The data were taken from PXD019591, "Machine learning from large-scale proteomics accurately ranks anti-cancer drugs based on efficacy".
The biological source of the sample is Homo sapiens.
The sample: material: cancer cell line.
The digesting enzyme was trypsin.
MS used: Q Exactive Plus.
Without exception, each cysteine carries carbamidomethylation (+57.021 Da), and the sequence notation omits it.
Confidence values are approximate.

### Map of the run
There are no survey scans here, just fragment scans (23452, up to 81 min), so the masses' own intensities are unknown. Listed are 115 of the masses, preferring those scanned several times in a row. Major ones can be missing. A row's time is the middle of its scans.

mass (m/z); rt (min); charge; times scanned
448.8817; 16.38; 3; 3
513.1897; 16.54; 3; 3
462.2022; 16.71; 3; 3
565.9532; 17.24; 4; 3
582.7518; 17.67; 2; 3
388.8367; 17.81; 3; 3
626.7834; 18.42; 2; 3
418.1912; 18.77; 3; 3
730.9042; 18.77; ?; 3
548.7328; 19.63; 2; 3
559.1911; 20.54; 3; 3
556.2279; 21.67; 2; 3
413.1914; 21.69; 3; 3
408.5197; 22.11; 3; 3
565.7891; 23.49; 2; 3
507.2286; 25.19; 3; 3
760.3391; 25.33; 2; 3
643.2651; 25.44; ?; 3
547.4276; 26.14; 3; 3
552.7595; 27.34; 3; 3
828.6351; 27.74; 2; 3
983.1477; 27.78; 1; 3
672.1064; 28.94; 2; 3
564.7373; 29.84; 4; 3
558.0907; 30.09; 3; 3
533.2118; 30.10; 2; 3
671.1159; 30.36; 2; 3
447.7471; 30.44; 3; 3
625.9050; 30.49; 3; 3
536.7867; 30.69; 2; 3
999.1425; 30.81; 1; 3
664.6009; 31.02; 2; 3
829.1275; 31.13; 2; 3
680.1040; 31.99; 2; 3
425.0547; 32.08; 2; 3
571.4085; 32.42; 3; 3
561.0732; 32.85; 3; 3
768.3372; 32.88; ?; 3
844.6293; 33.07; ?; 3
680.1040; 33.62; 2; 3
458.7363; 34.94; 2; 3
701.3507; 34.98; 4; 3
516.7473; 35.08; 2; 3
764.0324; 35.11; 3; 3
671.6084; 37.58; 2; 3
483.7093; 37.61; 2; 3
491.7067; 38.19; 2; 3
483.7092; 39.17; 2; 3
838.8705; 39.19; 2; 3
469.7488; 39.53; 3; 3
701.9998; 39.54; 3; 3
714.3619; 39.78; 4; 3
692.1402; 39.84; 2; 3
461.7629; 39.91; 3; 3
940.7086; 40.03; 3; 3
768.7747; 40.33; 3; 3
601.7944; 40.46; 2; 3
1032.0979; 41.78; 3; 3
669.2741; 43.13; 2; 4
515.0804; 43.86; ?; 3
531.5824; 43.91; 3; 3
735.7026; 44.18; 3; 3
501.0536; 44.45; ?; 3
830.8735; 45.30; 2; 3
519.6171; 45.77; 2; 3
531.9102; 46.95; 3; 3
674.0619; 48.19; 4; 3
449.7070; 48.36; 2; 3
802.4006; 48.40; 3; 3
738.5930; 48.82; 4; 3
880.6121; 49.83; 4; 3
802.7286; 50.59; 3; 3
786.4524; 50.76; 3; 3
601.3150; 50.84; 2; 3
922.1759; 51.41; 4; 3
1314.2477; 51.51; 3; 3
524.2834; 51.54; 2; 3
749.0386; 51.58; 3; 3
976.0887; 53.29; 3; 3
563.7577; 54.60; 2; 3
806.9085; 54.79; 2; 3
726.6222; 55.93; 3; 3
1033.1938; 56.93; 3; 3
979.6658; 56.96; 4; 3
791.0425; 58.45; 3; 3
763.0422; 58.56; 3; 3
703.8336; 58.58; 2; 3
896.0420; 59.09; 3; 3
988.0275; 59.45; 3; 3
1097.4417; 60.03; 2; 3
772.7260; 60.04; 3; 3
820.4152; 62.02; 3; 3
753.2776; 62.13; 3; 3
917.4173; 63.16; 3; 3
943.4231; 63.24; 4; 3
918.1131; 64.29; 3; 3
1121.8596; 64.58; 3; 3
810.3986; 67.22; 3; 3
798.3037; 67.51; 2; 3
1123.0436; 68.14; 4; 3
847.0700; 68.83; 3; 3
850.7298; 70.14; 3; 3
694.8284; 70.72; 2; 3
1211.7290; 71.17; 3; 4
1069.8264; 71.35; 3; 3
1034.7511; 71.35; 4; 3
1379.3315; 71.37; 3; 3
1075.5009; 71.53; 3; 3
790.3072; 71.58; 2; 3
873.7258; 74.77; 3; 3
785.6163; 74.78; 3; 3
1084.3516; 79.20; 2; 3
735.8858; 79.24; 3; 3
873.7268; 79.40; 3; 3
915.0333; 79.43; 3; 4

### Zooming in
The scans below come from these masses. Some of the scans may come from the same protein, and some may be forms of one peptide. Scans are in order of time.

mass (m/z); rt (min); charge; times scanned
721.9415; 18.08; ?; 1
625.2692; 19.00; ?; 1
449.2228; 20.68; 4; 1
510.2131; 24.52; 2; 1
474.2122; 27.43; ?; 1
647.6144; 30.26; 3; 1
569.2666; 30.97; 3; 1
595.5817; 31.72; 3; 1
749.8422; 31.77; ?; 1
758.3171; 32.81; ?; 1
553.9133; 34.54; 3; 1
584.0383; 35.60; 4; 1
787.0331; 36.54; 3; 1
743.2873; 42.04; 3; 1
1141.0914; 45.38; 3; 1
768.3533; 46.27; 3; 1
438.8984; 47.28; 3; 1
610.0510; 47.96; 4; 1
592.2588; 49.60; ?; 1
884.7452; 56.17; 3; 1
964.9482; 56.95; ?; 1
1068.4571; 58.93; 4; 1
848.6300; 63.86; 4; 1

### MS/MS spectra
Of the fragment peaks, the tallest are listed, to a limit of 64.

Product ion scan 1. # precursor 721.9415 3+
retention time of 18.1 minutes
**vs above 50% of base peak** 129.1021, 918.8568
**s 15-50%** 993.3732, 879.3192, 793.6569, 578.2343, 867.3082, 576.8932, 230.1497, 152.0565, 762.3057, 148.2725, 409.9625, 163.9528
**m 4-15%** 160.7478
Best match: TKS(+79.97)DESGEEKNGDEDCQR
Confidence in the match: likely
Next best: TKSDES(+79.97)GEEKNGDEDCQR [long shot]
Protein: La-related protein 1 (LARP1, Q6PKG0)
Identified fragments under the best match: 918.8568 -> y16-H3PO4^2+, 993.3732 -> y8, 879.3192 -> y7, 578.2343 -> y4, 230.1497 -> b2, 762.3057 -> y13^2+

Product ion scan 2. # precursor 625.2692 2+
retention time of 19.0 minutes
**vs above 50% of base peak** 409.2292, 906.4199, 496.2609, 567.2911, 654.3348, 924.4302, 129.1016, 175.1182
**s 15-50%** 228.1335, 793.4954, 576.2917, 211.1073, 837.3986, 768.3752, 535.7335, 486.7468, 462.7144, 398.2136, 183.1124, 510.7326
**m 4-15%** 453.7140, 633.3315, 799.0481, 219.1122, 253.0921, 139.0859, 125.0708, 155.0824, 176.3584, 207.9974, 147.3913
Best match: LNSS(+79.97)NSASPHR
Confidence in the match: very likely
Next best: LNS(+79.97)SNSASPHR [long shot]
Protein: E3 SUMO-protein ligase RanBP2 (RANBP2, P49792)
Identified fragments under the best match: 409.2292 -> y3, 496.2609 -> y4, 654.3348 -> y6, 924.4302 -> y9-H3PO4, 175.1182 -> y1, 228.1335 -> b2, 211.1073 -> b2-NH3, 837.3986 -> y8-H3PO4, 768.3752 -> y7, 462.7144 -> y9-H3PO4^2+

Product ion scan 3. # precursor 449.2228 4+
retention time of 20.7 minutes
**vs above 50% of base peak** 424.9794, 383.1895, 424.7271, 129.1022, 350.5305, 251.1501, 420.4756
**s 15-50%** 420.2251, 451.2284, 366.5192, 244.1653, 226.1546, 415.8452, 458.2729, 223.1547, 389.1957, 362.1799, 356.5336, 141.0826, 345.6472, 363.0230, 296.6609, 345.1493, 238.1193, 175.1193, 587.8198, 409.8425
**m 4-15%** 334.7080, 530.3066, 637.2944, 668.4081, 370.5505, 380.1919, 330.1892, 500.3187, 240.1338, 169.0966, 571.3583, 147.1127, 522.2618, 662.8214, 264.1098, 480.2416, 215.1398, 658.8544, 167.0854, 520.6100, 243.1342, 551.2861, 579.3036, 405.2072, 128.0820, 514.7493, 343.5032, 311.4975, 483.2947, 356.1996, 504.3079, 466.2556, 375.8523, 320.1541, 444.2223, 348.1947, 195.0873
Best match: HLEAADKGHS(+79.97)PAQKPK
Confidence in the match: near certain
Next best: none
Protein: Zinc finger protein 638 (ZNF638, Q14966)
Identified fragments: 424.9794 -> parent-H3PO4^4+ isotope, 424.7271 -> parent-H3PO4^4+, 129.1022 -> y1-H2O, 251.1501 -> b2, 451.2284 -> b4, 244.1653 -> y2, 226.1546 -> y2-H2O, 223.1547 -> a2, 362.1799 -> b3-H2O, 587.8198 -> y11-H3PO4^2+, 334.7080 -> y6^2+, 530.3066 -> y10-H3PO4^2+, 637.2944 -> b6, 668.4081 -> y6, 380.1919 -> b3, 500.3187 -> y4, 571.3583 -> y5, 147.1127 -> y1, 522.2618 -> b5, 662.8214 -> b13-H3PO4^2+, 480.2416 -> b9^2+, 658.8544 -> y13-H3PO4^2+, 514.7493 -> b10-H3PO4^2+, 483.2947 -> y4-NH3, 466.2556 -> y9-H3PO4^2+

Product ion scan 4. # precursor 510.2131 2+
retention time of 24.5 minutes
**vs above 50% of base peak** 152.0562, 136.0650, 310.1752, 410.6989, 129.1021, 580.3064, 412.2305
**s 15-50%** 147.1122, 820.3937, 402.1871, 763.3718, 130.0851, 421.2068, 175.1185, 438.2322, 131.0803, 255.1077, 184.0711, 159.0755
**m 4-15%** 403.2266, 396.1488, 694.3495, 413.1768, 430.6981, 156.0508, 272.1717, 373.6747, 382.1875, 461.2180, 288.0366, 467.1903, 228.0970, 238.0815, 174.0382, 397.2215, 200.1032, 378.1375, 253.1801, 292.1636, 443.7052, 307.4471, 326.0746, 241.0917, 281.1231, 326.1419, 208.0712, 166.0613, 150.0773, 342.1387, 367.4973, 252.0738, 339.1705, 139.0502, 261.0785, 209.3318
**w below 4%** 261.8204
Best match: TGS(+79.97)NAAQYK
Confidence in the match: near certain
Next best: none
Protein: Actin filament-associated protein 1 (AFAP1, Q8N556)
Identified fragments: 310.1752 -> y2, 410.6989 -> y8-H3PO4^2+, 129.1021 -> y1-H2O, 580.3064 -> y5, 147.1122 -> y1, 820.3937 -> y8-H3PO4, 763.3718 -> y7-H3PO4, 130.0851 -> y1-NH3, 421.2068 -> y3-NH3, 438.2322 -> y3, 131.0803 -> a2, 159.0755 -> b2, 694.3495 -> y6, 413.1768 -> b5-H3PO4, 382.1875 -> y7-H3PO4^2+, 461.2180 -> parent-H3PO4^2+, 228.0970 -> b3-H3PO4, 200.1032 -> AQ internal, 292.1636 -> y2-H2O, 326.0746 -> b3, 342.1387 -> b4-H3PO4

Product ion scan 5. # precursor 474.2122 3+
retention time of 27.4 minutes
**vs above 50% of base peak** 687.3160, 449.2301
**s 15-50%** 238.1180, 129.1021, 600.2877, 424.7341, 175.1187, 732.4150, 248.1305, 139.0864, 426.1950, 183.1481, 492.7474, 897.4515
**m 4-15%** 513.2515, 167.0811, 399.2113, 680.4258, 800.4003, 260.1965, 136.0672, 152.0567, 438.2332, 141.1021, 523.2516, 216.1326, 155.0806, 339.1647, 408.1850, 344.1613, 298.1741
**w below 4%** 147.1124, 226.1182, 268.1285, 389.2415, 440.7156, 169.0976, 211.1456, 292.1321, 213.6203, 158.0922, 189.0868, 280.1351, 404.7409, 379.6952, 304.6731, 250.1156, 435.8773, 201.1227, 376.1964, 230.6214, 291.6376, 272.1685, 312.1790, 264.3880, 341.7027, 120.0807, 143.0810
Best match: S(+79.97)PATSPISSNSHR
Confidence in the match: near certain
Next best: none
Protein: Dual E2 ubiquitin-conjugating enzyme/E3 ubiquitin-protein ligase BIRC6 (BIRC6, Q9NR09)
Identified fragments: 687.3160 -> y6, 449.2301 -> y8^2+, 238.1180 -> b3-H3PO4, 600.2877 -> y5, 175.1187 -> y1, 426.1950 -> b5-H3PO4, 183.1481 -> PI-CO internal, 492.7474 -> y9^2+, 897.4515 -> y8, 513.2515 -> y4, 167.0811 -> b2-H3PO4, 399.2113 -> y3, 800.4003 -> y7, 141.1021 -> PA-CO internal, 523.2516 -> b6-H3PO4, 339.1647 -> b4-H3PO4, 344.1613 -> y6^2+, 298.1741 -> SPI internal, 440.7156 -> y8-NH3^2+, 169.0976 -> PA internal, 211.1456 -> PI internal, 292.1321 -> y5-NH3^2+, 158.0922 -> y1-NH3, 189.0868 -> TS internal, 201.1227 -> IS internal, 291.6376 -> y5-H2O^2+, 312.1790 -> y2

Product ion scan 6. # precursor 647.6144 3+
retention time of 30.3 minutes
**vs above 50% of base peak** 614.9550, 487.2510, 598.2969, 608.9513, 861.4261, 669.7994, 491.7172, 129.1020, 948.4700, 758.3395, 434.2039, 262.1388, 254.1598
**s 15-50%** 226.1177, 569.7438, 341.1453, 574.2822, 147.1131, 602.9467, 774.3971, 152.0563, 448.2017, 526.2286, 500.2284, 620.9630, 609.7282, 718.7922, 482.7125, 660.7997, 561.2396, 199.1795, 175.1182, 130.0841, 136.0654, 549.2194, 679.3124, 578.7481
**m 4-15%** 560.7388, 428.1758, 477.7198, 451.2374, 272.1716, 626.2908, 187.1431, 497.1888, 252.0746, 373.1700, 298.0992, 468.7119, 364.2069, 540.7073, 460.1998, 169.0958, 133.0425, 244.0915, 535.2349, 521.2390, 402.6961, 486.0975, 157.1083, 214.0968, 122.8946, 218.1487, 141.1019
Best match: RPQS(+79.97)FCHSSSISPQDK
Confidence in the match: near certain
Next best: none
Protein: Arf-GAP with SH3 domain, ANK repeat and PH domain-containing protein 1 (ASAP1, Q9ULH1)
Identified fragments: 614.9550 -> parent-H3PO4^3+, 487.2510 -> y4, 861.4261 -> y8, 491.7172 -> b8-H3PO4^2+, 129.1020 -> y1-H2O, 948.4700 -> y9, 758.3395 -> b6-H3PO4, 262.1388 -> y2, 254.1598 -> b2, 226.1177 -> PQ internal, 341.1453 -> PQD internal, 574.2822 -> y5, 147.1131 -> y1, 774.3971 -> y7, 448.2017 -> b7-H3PO4^2+, 718.7922 -> b12-H2O^2+, 130.0841 -> y1-NH3, 549.2194 -> b4, 578.7481 -> b10-H3PO4^2+, 428.1758 -> SPQD internal, 451.2374 -> b4-H3PO4, 497.1888 -> b7^2+, 373.1700 -> y3-NH3, 364.2069 -> b3-H2O, 540.7073 -> b8^2+, 133.0425 -> immonium C(cam), 244.0915 -> QD internal, 535.2349 -> b9-H3PO4^2+

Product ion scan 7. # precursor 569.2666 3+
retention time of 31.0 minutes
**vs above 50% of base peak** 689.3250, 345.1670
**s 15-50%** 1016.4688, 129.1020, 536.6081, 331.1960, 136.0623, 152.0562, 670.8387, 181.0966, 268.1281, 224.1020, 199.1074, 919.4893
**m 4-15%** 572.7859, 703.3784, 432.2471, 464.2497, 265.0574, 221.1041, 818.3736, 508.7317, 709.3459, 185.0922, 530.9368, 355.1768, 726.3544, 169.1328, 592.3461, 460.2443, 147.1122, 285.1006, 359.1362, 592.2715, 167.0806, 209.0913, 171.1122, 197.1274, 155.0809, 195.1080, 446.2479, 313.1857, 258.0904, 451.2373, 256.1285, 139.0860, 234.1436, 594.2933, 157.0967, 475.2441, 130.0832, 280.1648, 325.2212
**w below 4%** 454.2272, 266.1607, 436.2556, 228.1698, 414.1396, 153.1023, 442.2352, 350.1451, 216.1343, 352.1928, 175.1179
Best match: S(+79.97)PTPVKPTEPCTPSK
Confidence in the match: very likely
Next best: SPT(+79.97)PVKPTEPCTPSK [long shot]
Protein: BCL-6 corepressor-like protein 1 (BCORL1, Q5H9F3)
Identified fragments under the best match: 689.3250 -> y6, 345.1670 -> y6^2+, 1016.4688 -> y9, 129.1020 -> y1-H2O, 536.6081 -> parent-H3PO4^3+, 331.1960 -> y3, 670.8387 -> y12^2+, 181.0966 -> PT-H2O internal, 268.1281 -> b3-H3PO4, 199.1074 -> PT internal, 919.4893 -> b9-H3PO4, 572.7859 -> y10^2+, 432.2471 -> y4, 464.2497 -> b5-H3PO4, 265.0574 -> b2, 818.3736 -> y7, 508.7317 -> y9^2+, 185.0922 -> PS internal, 169.1328 -> PV-CO internal, 592.3461 -> b6-H3PO4, 460.2443 -> b9-H3PO4^2+, 147.1122 -> y1, 359.1362 -> PCT internal, 592.2715 -> y5, 167.0806 -> b2-H3PO4, 171.1122 -> PT-CO internal, 197.1274 -> PV internal, 313.1857 -> y3-H2O, 258.0904 -> PC internal, 234.1436 -> y2, 157.0967 -> y3-H2O^2+, 325.2212 -> PVK internal, 228.1698 -> VK internal, 216.1343 -> y2-H2O

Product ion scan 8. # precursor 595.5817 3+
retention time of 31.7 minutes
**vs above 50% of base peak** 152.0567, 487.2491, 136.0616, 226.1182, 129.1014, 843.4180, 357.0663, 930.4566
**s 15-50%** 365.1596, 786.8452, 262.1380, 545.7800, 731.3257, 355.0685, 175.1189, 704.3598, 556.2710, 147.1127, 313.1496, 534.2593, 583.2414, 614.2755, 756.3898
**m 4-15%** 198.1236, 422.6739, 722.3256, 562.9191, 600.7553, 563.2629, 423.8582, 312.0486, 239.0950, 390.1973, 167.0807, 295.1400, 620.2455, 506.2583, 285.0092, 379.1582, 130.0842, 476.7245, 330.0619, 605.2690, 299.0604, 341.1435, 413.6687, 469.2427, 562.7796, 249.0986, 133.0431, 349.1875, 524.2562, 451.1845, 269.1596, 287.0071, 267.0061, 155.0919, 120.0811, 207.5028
Compared with scan 6, the neutral mass is about 156.10 Da lighter. The peaks in common include that scan's y1, y2 and y4.
Best match: PQSFCHSSSIS(+79.97)PQDK
Confidence in the match: very likely
Next best: PQSFCHSSS(+79.97)ISPQDK [long shot]
Protein: Arf-GAP with SH3 domain, ANK repeat and PH domain-containing protein 1 (ASAP1, Q9ULH1)
Identified fragments under the best match: 487.2491 -> y4, 226.1182 -> b2, 129.1014 -> y1-H2O, 843.4180 -> y8-H3PO4, 930.4566 -> y9-H3PO4, 262.1380 -> y2, 731.3257 -> y13-H3PO4^2+, 556.2710 -> y5-H3PO4, 147.1127 -> y1, 313.1496 -> b3, 534.2593 -> y10-H3PO4^2+, 583.2414 -> y10^2+, 614.2755 -> y11-H3PO4^2+, 756.3898 -> y7-H3PO4, 198.1236 -> a2, 422.6739 -> b7^2+, 562.9191 -> parent-H3PO4^3+, 600.7553 -> b11-H3PO4^2+, 390.1973 -> y3, 295.1400 -> b3-H2O, 620.2455 -> b5, 379.1582 -> b6^2+, 130.0842 -> y1-NH3, 341.1435 -> PQD internal, 413.6687 -> b7-H2O^2+, 469.2427 -> y4-H2O, 133.0431 -> immonium C(cam), 120.0811 -> immonium F

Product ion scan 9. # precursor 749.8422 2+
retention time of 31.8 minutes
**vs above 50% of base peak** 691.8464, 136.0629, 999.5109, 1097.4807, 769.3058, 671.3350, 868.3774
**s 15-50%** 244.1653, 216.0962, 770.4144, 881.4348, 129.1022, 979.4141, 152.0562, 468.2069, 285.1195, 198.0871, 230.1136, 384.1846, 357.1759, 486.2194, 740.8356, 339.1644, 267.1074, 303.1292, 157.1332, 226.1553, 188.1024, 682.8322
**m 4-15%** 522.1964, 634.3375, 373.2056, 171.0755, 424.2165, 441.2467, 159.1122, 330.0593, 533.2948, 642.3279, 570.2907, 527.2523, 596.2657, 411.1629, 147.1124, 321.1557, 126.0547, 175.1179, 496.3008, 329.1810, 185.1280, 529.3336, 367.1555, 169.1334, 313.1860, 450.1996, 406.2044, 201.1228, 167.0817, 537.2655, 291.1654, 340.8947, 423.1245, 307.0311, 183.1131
Best match: QSSVTQVTEQS(+79.97)PK
Confidence in the match: near certain
Next best: none
Protein: Zinc finger protein 638 (ZNF638, Q14966)
Identified fragments: 999.5109 -> y9-H3PO4, 1097.4807 -> y9, 769.3058 -> y6, 671.3350 -> y6-H3PO4, 868.3774 -> y7, 244.1653 -> y2, 216.0962 -> b2, 129.1022 -> y1-H2O, 979.4141 -> y8-NH3, 285.1195 -> b3-H2O, 198.0871 -> b2-H2O, 230.1136 -> TQ internal, 384.1846 -> b4-H2O, 486.2194 -> b5-NH3, 740.8356 -> parent-H2O^2+, 303.1292 -> b3, 226.1553 -> y2-H2O, 188.1024 -> a2, 522.1964 -> y4-NH3, 441.2467 -> y4-H3PO4, 570.2907 -> y5-H3PO4, 411.1629 -> y3, 147.1124 -> y1, 329.1810 -> VTQ internal, 313.1860 -> y3-H3PO4, 201.1228 -> VT internal, 183.1131 -> VT-H2O internal

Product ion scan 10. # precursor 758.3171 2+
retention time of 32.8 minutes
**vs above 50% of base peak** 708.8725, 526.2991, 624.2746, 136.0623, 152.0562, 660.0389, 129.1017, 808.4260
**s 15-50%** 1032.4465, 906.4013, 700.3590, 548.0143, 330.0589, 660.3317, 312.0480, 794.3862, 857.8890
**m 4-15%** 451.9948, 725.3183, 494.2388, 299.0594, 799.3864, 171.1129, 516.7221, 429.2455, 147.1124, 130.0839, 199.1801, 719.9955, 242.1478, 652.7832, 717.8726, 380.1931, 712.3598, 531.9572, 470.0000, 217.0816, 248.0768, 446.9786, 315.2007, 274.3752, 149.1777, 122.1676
Best match: LGASNS(+79.97)PGQPNS(+79.97)VK
Confidence in the match: toss-up
Next best: LGAS(+79.97)NSPGQPNS(+79.97)VK [long shot]
Protein: RNA-binding protein 25 (RBM25, P49756)
Identified fragments under the best match: 526.2991 -> y5-H3PO4, 624.2746 -> y5, 129.1017 -> y1-H2O, 808.4260 -> y8-H3PO4, 906.4013 -> y8, 794.3862 -> b9-H3PO4, 171.1129 -> b2, 429.2455 -> y4-H3PO4, 147.1124 -> y1, 130.0839 -> y1-NH3, 242.1478 -> b3, 652.7832 -> y13-H3PO4^2+, 380.1931 -> PGQP internal, 315.2007 -> y3-H3PO4

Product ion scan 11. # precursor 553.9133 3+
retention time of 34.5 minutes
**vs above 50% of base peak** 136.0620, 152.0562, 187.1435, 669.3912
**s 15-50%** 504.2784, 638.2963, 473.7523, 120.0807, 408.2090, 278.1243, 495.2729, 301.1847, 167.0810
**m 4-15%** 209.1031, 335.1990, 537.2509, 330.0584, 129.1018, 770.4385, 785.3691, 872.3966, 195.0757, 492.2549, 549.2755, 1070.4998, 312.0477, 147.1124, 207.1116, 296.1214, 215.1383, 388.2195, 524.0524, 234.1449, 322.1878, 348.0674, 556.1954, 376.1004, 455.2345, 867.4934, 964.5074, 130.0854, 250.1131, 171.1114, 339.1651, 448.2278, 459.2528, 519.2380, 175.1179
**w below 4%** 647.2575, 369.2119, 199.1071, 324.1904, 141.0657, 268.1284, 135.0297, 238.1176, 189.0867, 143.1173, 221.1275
Best match: TIAHS(+79.97)PTSFTESSSK
Confidence in the match: near certain
Next best: none
Protein: Histone-lysine N-methyltransferase 2A (KMT2A, Q03164)
Identified fragments: 187.1435 -> a2, 638.2963 -> y6, 120.0807 -> immonium F, 408.2090 -> y4, 537.2509 -> y5, 129.1018 -> y1-H2O, 785.3691 -> y7, 872.3966 -> y8, 492.2549 -> b5-H3PO4, 1070.4998 -> y10, 147.1124 -> y1, 215.1383 -> b2, 234.1449 -> y2, 322.1878 -> IAH internal, 376.1004 -> AHS(+79.97) internal, 130.0854 -> y1-NH3, 519.2380 -> y5-H2O

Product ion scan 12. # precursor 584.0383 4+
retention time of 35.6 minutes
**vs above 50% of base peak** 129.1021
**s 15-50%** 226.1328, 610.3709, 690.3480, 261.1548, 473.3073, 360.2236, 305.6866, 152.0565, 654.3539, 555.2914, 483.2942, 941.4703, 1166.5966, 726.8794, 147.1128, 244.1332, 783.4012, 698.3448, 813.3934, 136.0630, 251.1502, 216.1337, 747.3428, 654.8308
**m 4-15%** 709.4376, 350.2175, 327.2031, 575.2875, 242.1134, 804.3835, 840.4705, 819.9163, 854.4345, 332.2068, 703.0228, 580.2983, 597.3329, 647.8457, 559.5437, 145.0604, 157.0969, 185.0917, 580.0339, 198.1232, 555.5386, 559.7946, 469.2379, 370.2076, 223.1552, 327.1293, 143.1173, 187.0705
Best match: KPSGLNGEASKS(+79.97)QEMVHLVNK
Confidence in the match: very likely
Next best: none
Protein: CD44 antigen (CD44, P16070)
Identified fragments: 129.1021 -> y1-H2O, 610.3709 -> y5, 261.1548 -> y2, 473.3073 -> y4, 360.2236 -> y3, 305.6866 -> y5^2+, 654.3539 -> b7, 483.2942 -> b5, 941.4703 -> b10, 1166.5966 -> y10-H3PO4, 726.8794 -> y13-H3PO4^2+, 147.1128 -> y1, 244.1332 -> y2-NH3, 783.4012 -> b8, 698.3448 -> b14-H3PO4^2+, 813.3934 -> b16-H3PO4^2+, 251.1502 -> HL internal, 216.1337 -> SK internal, 747.3428 -> b14^2+, 709.4376 -> y6, 350.2175 -> VHL internal, 327.2031 -> LVN internal, 242.1134 -> PSG internal, 840.4705 -> y7, 819.9163 -> y15-H3PO4^2+, 854.4345 -> b9, 580.2983 -> b6-NH3, 597.3329 -> b6, 647.8457 -> y11-H3PO4^2+, 559.5437 -> parent-H3PO4^4+, 145.0604 -> SG internal, 157.0969 -> b3^2+, 185.0917 -> PS internal, 198.1232 -> SK-H2O internal, 559.7946 -> parent-H3PO4^4+ isotope, 469.2379 -> PSGLN internal, 370.2076 -> b4, 223.1552 -> HL-CO internal, 187.0705 -> GE internal

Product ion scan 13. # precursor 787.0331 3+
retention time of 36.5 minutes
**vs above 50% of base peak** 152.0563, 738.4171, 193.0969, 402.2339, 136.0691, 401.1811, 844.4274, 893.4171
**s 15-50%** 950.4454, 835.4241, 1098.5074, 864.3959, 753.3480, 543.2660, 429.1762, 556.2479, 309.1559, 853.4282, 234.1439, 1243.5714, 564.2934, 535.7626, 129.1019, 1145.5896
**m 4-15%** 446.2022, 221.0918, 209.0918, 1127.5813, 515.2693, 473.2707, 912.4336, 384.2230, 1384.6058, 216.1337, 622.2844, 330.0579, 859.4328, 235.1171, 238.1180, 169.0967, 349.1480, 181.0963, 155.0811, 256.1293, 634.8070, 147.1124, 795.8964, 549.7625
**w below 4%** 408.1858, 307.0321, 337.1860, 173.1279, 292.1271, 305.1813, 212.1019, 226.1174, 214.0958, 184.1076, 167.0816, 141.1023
Best match: QPGYQPPNPHPGPSS(+79.97)PPAAPASK
Confidence in the match: likely
Next best: QPGYQPPNPHPGPS(+79.97)SPPAAPASK [long shot]
Protein: Ribonuclease P protein subunit p25 (RPP25, Q9BUL9)
Identified fragments under the best match: 738.4171 -> y8, 193.0969 -> GY-CO internal, 402.2339 -> y4, 844.4274 -> y18-H3PO4^2+, 893.4171 -> y18^2+, 1098.5074 -> b10-H2O, 864.3959 -> b8-H2O, 543.2660 -> PPNPH internal, 429.1762 -> b4-NH3, 556.2479 -> b5-H2O, 309.1559 -> PPN internal, 234.1439 -> y2, 1243.5714 -> y13, 129.1019 -> y1-H2O, 1145.5896 -> y13-H3PO4, 446.2022 -> b4, 221.0918 -> GY internal, 209.0918 -> b2-NH3, 473.2707 -> y5, 384.2230 -> y4-H2O, 216.1337 -> y2-H2O, 622.2844 -> y13^2+, 235.1171 -> PH internal, 238.1180 -> PAS-H2O internal, 169.0967 -> PA internal, 349.1480 -> GYQ internal, 155.0811 -> PG internal, 256.1293 -> PAS internal, 147.1124 -> y1, 795.8964 -> y17-H3PO4^2+, 549.7625 -> b10-H2O^2+, 337.1860 -> PPAA internal, 292.1271 -> YQ internal, 305.1813 -> y3, 212.1019 -> PN internal, 226.1174 -> b2, 184.1076 -> PN-CO internal, 141.1023 -> PA-CO internal

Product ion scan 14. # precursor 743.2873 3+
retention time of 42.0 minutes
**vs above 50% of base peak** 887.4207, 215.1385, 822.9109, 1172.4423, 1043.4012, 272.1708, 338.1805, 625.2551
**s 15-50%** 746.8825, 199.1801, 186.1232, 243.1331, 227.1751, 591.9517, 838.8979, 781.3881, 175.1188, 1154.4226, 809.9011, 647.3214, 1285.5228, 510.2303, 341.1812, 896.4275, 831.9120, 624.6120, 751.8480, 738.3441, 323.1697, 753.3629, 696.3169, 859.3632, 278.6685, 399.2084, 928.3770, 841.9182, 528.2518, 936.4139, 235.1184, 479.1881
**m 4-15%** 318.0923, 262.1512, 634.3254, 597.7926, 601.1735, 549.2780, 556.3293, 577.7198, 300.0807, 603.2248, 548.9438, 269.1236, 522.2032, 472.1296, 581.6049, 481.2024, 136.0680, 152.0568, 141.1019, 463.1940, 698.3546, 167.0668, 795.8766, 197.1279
Best match: LEGDSDDLLEDS(+79.97)DSEEHSR
Confidence in the match: likely
Next best: LEGDSDDLLEDSDS(+79.97)EEHSR [long shot]
Protein: Dual E2 ubiquitin-conjugating enzyme/E3 ubiquitin-protein ligase BIRC6 (BIRC6, Q9NR09)
Identified fragments under the best match: 215.1385 -> a2, 1172.4423 -> y10-H3PO4, 1043.4012 -> y9-H3PO4, 243.1331 -> b2, 175.1188 -> y1, 1285.5228 -> y11-H3PO4, 859.3632 -> y7, 399.2084 -> y3, 928.3770 -> y8-H3PO4, 528.2518 -> y4, 318.0923 -> DSD internal, 262.1512 -> y2, 300.0807 -> DSD-H2O internal, 522.2032 -> y9-H3PO4^2+

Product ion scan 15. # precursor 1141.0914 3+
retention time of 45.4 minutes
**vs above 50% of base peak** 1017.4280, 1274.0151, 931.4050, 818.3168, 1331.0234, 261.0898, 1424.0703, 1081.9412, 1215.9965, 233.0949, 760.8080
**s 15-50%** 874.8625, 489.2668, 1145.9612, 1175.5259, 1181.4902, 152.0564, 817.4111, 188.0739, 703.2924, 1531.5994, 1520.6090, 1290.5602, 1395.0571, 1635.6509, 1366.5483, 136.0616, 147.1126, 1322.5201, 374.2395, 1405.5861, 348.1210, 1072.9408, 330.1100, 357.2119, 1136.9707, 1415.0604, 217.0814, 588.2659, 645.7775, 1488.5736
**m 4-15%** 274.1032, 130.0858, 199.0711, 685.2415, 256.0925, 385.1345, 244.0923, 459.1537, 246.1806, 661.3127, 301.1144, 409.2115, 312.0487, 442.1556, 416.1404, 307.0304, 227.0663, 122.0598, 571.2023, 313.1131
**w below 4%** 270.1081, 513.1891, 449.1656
Best match: no peptide assigned

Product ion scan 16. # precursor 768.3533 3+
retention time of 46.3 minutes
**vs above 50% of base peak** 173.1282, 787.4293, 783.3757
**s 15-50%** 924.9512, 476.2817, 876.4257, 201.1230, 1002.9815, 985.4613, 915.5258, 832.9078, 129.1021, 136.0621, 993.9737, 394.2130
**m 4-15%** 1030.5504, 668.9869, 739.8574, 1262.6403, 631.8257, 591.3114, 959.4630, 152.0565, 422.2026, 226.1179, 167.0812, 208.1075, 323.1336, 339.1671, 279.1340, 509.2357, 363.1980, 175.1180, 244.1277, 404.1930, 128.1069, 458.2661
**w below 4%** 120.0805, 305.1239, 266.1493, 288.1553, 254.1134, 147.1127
Best match: SISS(+79.97)PSVSSETMDKPVDLSTR
Confidence in the match: near certain
Next best: none
Protein: E3 SUMO-protein ligase RanBP2 (RANBP2, P49792)
Identified fragments: 173.1282 -> a2, 787.4293 -> y7, 783.3757 -> y14^2+, 924.9512 -> y17^2+, 476.2817 -> y4, 876.4257 -> y16^2+, 201.1230 -> b2, 1002.9815 -> y19-H3PO4^2+, 915.5258 -> y8, 832.9078 -> y15^2+, 1030.5504 -> y9, 739.8574 -> y13^2+, 1262.6403 -> y11, 631.8257 -> y11^2+, 591.3114 -> y5, 959.4630 -> y18-H3PO4^2+, 363.1980 -> y3, 175.1180 -> y1, 244.1277 -> DK internal, 458.2661 -> y8^2+, 288.1553 -> b3

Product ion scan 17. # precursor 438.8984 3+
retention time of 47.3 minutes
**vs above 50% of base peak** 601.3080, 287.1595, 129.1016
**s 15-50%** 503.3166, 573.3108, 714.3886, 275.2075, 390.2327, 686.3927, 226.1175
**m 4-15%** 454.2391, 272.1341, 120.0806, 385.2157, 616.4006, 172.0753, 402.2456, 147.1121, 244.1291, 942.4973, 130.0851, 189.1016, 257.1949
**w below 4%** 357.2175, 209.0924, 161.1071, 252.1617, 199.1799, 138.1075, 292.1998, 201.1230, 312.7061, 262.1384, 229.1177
Best match: RDLS(+79.97)FLLDKK
Confidence in the match: near certain
Next best: none
Protein: Lysine-specific demethylase PHF2 (PHF2, O75151)
Identified fragments: 601.3080 -> b5-H3PO4, 129.1016 -> y1-H2O, 503.3166 -> y4, 714.3886 -> b6-H3PO4, 275.2075 -> y2, 390.2327 -> y3, 454.2391 -> b4-H3PO4, 272.1341 -> b2, 120.0806 -> immonium F, 385.2157 -> b3, 616.4006 -> y5, 147.1121 -> y1, 244.1291 -> DK internal, 942.4973 -> b8-H3PO4, 130.0851 -> y1-NH3, 257.1949 -> y2-H2O, 252.1617 -> y4^2+, 138.1075 -> y2^2+, 201.1230 -> DL-CO internal, 229.1177 -> DL internal

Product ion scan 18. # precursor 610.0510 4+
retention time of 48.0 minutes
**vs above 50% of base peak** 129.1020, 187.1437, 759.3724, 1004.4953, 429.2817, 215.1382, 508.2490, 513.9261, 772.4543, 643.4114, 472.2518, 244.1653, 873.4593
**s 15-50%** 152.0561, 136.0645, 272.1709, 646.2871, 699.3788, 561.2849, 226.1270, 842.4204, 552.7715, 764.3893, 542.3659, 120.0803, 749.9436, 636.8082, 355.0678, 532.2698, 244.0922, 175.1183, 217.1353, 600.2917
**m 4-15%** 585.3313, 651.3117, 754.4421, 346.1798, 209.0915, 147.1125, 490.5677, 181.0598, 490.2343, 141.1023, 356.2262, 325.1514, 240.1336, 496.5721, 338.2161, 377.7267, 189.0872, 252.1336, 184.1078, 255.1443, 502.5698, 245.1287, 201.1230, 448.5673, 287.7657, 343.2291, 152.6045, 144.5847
Best match: NKLEDELKDDAQS(+79.97)VETLGKPK
Confidence in the match: very likely
Next best: none
Protein: Protein ELYS (AHCTF1, Q8WYP5)
Identified fragments: 129.1020 -> y1-H2O, 429.2817 -> y4, 772.4543 -> y7, 643.4114 -> y6, 244.1653 -> y2, 842.4204 -> b7, 542.3659 -> y5, 600.2917 -> b5, 754.4421 -> y7-H2O, 147.1125 -> y1, 356.2262 -> b3, 338.2161 -> b3-H2O, 377.7267 -> y7-H2O^2+

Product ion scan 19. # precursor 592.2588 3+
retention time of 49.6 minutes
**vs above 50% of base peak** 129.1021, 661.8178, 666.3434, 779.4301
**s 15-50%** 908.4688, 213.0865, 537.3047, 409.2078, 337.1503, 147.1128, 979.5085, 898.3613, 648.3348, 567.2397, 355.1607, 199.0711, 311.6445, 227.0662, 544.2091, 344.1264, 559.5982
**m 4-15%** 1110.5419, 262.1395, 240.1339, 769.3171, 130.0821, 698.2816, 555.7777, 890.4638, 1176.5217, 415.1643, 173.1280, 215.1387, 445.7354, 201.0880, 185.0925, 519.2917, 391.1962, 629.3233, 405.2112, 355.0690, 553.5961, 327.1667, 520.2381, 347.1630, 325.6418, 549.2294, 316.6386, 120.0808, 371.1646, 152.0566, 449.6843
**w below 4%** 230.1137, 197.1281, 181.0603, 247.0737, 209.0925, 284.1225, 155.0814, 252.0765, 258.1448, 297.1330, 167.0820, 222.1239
Best match: (+42.01)-S(+79.97)DKPDMAEIEKFDK
Confidence in the match: near certain
Next best: none
Protein: Thymosin beta-4 (TMSB4X, P62328)
Identified fragments: 129.1021 -> y1-H2O, 661.8178 -> y11^2+, 666.3434 -> y5, 779.4301 -> y6, 908.4688 -> y7, 213.0865 -> PD internal, 537.3047 -> y4, 409.2078 -> y3, 147.1128 -> y1, 979.5085 -> y8, 898.3613 -> b8-H3PO4, 648.3348 -> y5-H2O, 567.2397 -> b5-H3PO4, 355.1607 -> b3-H3PO4, 227.0662 -> b2-H3PO4, 544.2091 -> PDMAE internal, 344.1264 -> PDM internal, 559.5982 -> parent-H3PO4^3+, 1110.5419 -> y9, 262.1395 -> y2, 240.1339 -> EK-H2O internal, 769.3171 -> b7-H3PO4, 698.2816 -> b6-H3PO4, 555.7777 -> y9^2+, 890.4638 -> y7-H2O, 415.1643 -> PDMA internal, 445.7354 -> y7-H2O^2+, 201.0880 -> AE internal, 185.0925 -> PD-CO internal, 519.2917 -> y4-H2O, 391.1962 -> y3-H2O, 405.2112 -> EKF internal, 520.2381 -> EKFD internal, 120.0808 -> immonium F, 449.6843 -> b8-H3PO4^2+, 247.0737 -> DM internal, 284.1225 -> b5-H3PO4^2+, 258.1448 -> EK internal

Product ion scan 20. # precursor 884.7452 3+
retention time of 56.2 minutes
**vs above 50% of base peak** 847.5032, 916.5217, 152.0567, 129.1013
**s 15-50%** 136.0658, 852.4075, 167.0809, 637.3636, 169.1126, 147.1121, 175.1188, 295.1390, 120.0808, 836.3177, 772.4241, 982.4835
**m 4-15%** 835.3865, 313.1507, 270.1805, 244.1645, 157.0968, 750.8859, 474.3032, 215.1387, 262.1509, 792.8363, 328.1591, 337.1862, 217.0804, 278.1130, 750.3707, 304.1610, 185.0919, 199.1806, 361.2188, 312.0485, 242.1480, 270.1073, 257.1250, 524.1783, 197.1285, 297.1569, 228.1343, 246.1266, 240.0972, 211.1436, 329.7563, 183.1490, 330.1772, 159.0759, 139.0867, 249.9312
Best match: PSQCSEFIQQSSMKS(+79.97)PLYLVSR
Confidence in the match: near certain
Next best: none
Protein: Protein ELYS (AHCTF1, Q8WYP5)
Identified fragments: 847.5032 -> y7, 916.5217 -> y8-H3PO4, 852.4075 -> y14^2+, 167.0809 -> b2-H2O, 637.3636 -> y5, 175.1188 -> y1, 295.1390 -> b3-H2O, 120.0808 -> immonium F, 836.3177 -> b7, 982.4835 -> y16^2+, 313.1507 -> b3, 157.0968 -> a2, 474.3032 -> y4, 262.1509 -> y2, 217.0804 -> SE internal, 185.0919 -> b2, 361.2188 -> y3, 242.1480 -> IQ internal, 257.1250 -> QQ internal, 524.1783 -> CSEF internal, 211.1436 -> PL internal, 183.1490 -> PL-CO internal

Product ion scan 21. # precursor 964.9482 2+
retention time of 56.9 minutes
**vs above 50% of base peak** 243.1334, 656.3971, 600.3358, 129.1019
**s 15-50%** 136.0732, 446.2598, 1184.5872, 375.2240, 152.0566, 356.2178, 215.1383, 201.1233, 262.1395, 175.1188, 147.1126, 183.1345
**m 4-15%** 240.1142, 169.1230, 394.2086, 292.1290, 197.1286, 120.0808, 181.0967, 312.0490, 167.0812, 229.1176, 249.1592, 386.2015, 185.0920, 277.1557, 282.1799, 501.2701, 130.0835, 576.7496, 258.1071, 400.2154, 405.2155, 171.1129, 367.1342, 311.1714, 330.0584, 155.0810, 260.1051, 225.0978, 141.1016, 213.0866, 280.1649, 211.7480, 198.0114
Best match: LEIYQSS(+79.97)QDEPIALDK
Confidence in the match: likely
Next best: LEIYQS(+79.97)SQDEPIALDK [long shot]
Protein: Nucleolar protein 4-like (NOL4L, Q96MY1)
Identified fragments under the best match: 243.1334 -> b2, 656.3971 -> y6, 129.1019 -> y1-H2O, 136.0732 -> immonium Y, 446.2598 -> y4, 1184.5872 -> y11-H3PO4, 375.2240 -> y3, 356.2178 -> b3, 215.1383 -> a2, 201.1233 -> LD-CO internal, 262.1395 -> y2, 147.1126 -> y1, 292.1290 -> YQ internal, 229.1176 -> LD internal, 249.1592 -> IY-CO internal, 277.1557 -> IY internal, 282.1799 -> PIA internal, 501.2701 -> b4-H2O, 405.2155 -> IYQ internal

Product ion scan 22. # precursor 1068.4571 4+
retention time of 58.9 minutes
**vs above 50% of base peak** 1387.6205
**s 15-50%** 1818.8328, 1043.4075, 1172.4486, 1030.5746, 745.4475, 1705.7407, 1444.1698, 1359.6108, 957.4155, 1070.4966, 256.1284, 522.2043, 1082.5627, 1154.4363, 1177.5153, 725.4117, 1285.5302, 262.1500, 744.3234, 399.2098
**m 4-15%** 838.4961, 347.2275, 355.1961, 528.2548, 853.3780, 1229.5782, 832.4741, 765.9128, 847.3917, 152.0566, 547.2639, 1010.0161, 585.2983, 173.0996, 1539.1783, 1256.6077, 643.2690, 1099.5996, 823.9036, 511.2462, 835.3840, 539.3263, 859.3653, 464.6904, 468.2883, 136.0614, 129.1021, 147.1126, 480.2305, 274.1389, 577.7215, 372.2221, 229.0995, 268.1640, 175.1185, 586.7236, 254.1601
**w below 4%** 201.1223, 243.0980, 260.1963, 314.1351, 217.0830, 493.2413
Best match: RPTLAWLEDSSSCSDIPKLEGDSDDLLEDS(+79.97)DSEEHSR
Confidence in the match: near certain
Next best: none
Protein: Dual E2 ubiquitin-conjugating enzyme/E3 ubiquitin-protein ligase BIRC6 (BIRC6, Q9NR09)
Identified fragments: 1818.8328 -> b16, 1043.4075 -> y9-H3PO4, 1172.4486 -> y10-H3PO4, 1705.7407 -> b15, 522.2043 -> y9-H3PO4^2+, 1082.5627 -> b9, 725.4117 -> b6, 1285.5302 -> y11-H3PO4, 262.1500 -> y2, 744.3234 -> y6, 399.2098 -> y3, 838.4961 -> b7, 528.2548 -> y4, 853.3780 -> b15^2+, 1229.5782 -> b22^2+, 585.2983 -> b10^2+, 1256.6077 -> b11, 643.2690 -> y11-H3PO4^2+, 539.3263 -> b5, 859.3653 -> y7, 464.6904 -> y8-H3PO4^2+, 468.2883 -> b4, 175.1185 -> y1, 586.7236 -> y10-H3PO4^2+, 254.1601 -> b2, 217.0830 -> SE internal

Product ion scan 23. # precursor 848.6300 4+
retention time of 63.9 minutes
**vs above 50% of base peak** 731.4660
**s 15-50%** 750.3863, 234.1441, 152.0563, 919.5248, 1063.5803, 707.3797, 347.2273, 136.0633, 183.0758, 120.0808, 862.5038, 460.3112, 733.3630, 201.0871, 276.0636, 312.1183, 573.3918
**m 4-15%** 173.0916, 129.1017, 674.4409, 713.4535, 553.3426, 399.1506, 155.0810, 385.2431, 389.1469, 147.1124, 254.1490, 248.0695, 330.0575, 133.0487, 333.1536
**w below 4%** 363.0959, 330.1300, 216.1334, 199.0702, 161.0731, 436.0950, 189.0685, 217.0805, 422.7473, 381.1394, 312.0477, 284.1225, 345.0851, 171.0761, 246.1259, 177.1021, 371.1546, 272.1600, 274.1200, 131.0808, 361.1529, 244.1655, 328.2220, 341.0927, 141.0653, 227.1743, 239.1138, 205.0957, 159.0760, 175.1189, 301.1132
Best match: EAESCDCLQGFQLTHS(+79.97)LGGGTGSGMGTLLISK
Confidence in the match: long shot
Next best: EAES(+79.97)CDCLQGFQLTHSLGGGTGSGMGTLLISK [long shot]; EAESCDCLQGFQLT(+79.97)HSLGGGTGSGMGTLLISK [long shot]; EAES(+79.97)CDCLQGFQLTHSLGGGTGSGMGTLLLSK [long shot]
Protein: Tubulin beta chain (TUBB, P07437) (or a close relative), if the peptide is right
Identified fragments under the best match: 731.4660 -> y7, 234.1441 -> y2, 919.5248 -> y9, 1063.5803 -> y11, 347.2273 -> y3, 183.0758 -> b2-H2O, 120.0808 -> immonium F, 862.5038 -> y8, 460.3112 -> y4, 201.0871 -> b2, 276.0636 -> CD internal, 312.1183 -> b3-H2O, 573.3918 -> y5, 173.0916 -> a2, 129.1017 -> y1-H2O, 674.4409 -> y6, 713.4535 -> y7-H2O, 399.1506 -> b4-H2O, 385.2431 -> GTLL internal, 389.1469 -> DCL internal, 147.1124 -> y1, 254.1490 -> GTL-H2O internal, 248.0695 -> SC internal, 333.1536 -> QGF internal, 363.0959 -> SCD internal, 330.1300 -> b3, 216.1334 -> y2-H2O, 199.0702 -> ES-H2O internal, 161.0731 -> GM-CO internal, 436.0950 -> CDC internal, 189.0685 -> GM internal, 217.0805 -> ES internal, 422.7473 -> y8-H2O^2+, 345.0851 -> SCD-H2O internal, 246.1259 -> CL-CO internal, 177.1021 -> GF-CO internal, 272.1600 -> GTL internal, 274.1200 -> CL internal, 131.0808 -> GT-CO internal, 328.2220 -> TLL internal, 141.0653 -> GT-H2O internal, 227.1743 -> LL internal, 239.1138 -> TH internal, 205.0957 -> GF internal, 159.0760 -> GT internal

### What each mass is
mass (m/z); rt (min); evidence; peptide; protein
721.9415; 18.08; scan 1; TKS(+79.97)DESGEEKNGDEDCQR (site uncertain); LARP1
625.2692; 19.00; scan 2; LNSS(+79.97)NSASPHR (site uncertain); RANBP2
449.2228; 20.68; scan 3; HLEAADKGHS(+79.97)PAQKPK; ZNF638
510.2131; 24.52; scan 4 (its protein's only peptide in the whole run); TGS(+79.97)NAAQYK; AFAP1 (rests on one peptide)
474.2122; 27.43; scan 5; S(+79.97)PATSPISSNSHR; BIRC6
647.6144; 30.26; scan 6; RPQS(+79.97)FCHSSSISPQDK; ASAP1
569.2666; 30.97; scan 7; S(+79.97)PTPVKPTEPCTPSK (site uncertain); BCORL1
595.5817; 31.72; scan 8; PQSFCHSSSIS(+79.97)PQDK (site uncertain); ASAP1
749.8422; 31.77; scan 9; QSSVTQVTEQS(+79.97)PK; ZNF638
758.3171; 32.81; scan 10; LGASNS(+79.97)PGQPNS(+79.97)VK (site uncertain); RBM25
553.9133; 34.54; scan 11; TIAHS(+79.97)PTSFTESSSK; KMT2A
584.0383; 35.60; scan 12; KPSGLNGEASKS(+79.97)QEMVHLVNK; CD44
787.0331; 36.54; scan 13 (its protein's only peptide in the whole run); QPGYQPPNPHPGPSS(+79.97)PPAAPASK (site uncertain); RPP25 (rests on one peptide)
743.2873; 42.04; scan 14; LEGDSDDLLEDS(+79.97)DSEEHSR (site uncertain); BIRC6
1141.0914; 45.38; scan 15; not assigned; -
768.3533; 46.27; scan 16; SISS(+79.97)PSVSSETMDKPVDLSTR; RANBP2
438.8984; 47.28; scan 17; RDLS(+79.97)FLLDKK; PHF2
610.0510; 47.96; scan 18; NKLEDELKDDAQS(+79.97)VETLGKPK; AHCTF1
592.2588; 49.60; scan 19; (+42.01)-S(+79.97)DKPDMAEIEKFDK; TMSB4X
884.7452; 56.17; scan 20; PSQCSEFIQQSSMKS(+79.97)PLYLVSR; AHCTF1
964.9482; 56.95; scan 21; LEIYQSS(+79.97)QDEPIALDK (site uncertain); NOL4L
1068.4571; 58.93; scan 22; RPTLAWLEDSSSCSDIPKLEGDSDDLLEDS(+79.97)DSEEHSR; BIRC6
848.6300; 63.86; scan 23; EAESCDCLQGFQLTHS(+79.97)LGGGTGSGMGTLLISK (only a guess); TUBB (or a close relative), if the peptide is right

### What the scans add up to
- Scans 2 and 16: 2 peptides of E3 SUMO-protein ligase RanBP2 (RANBP2, P49792). These scans cover residues 830-840 and 2802-2822 of its 3224 residues.
- Scans 3 and 9: 2 peptides of Zinc finger protein 638 (ZNF638, Q14966). These scans cover residues 118-130 and 596-611 of its 1978 residues.
- Scans 5, 14 and 22: 3 peptides of Dual E2 ubiquitin-conjugating enzyme/E3 ubiquitin-protein ligase BIRC6 (BIRC6, Q9NR09). These scans cover residues 451-487 and 577-589 of its 4857 residues.
- Scans 6 and 8: 2 peptides of Arf-GAP with SH3 domain, ANK repeat and PH domain-containing protein 1 (ASAP1, Q9ULH1). These scans cover residues 735-750 of its 1129 residues.
- Scans 18 and 20: 2 peptides of Protein ELYS (AHCTF1, Q8WYP5). These scans cover residues 1128-1149 and 2169-2189 of its 2266 residues.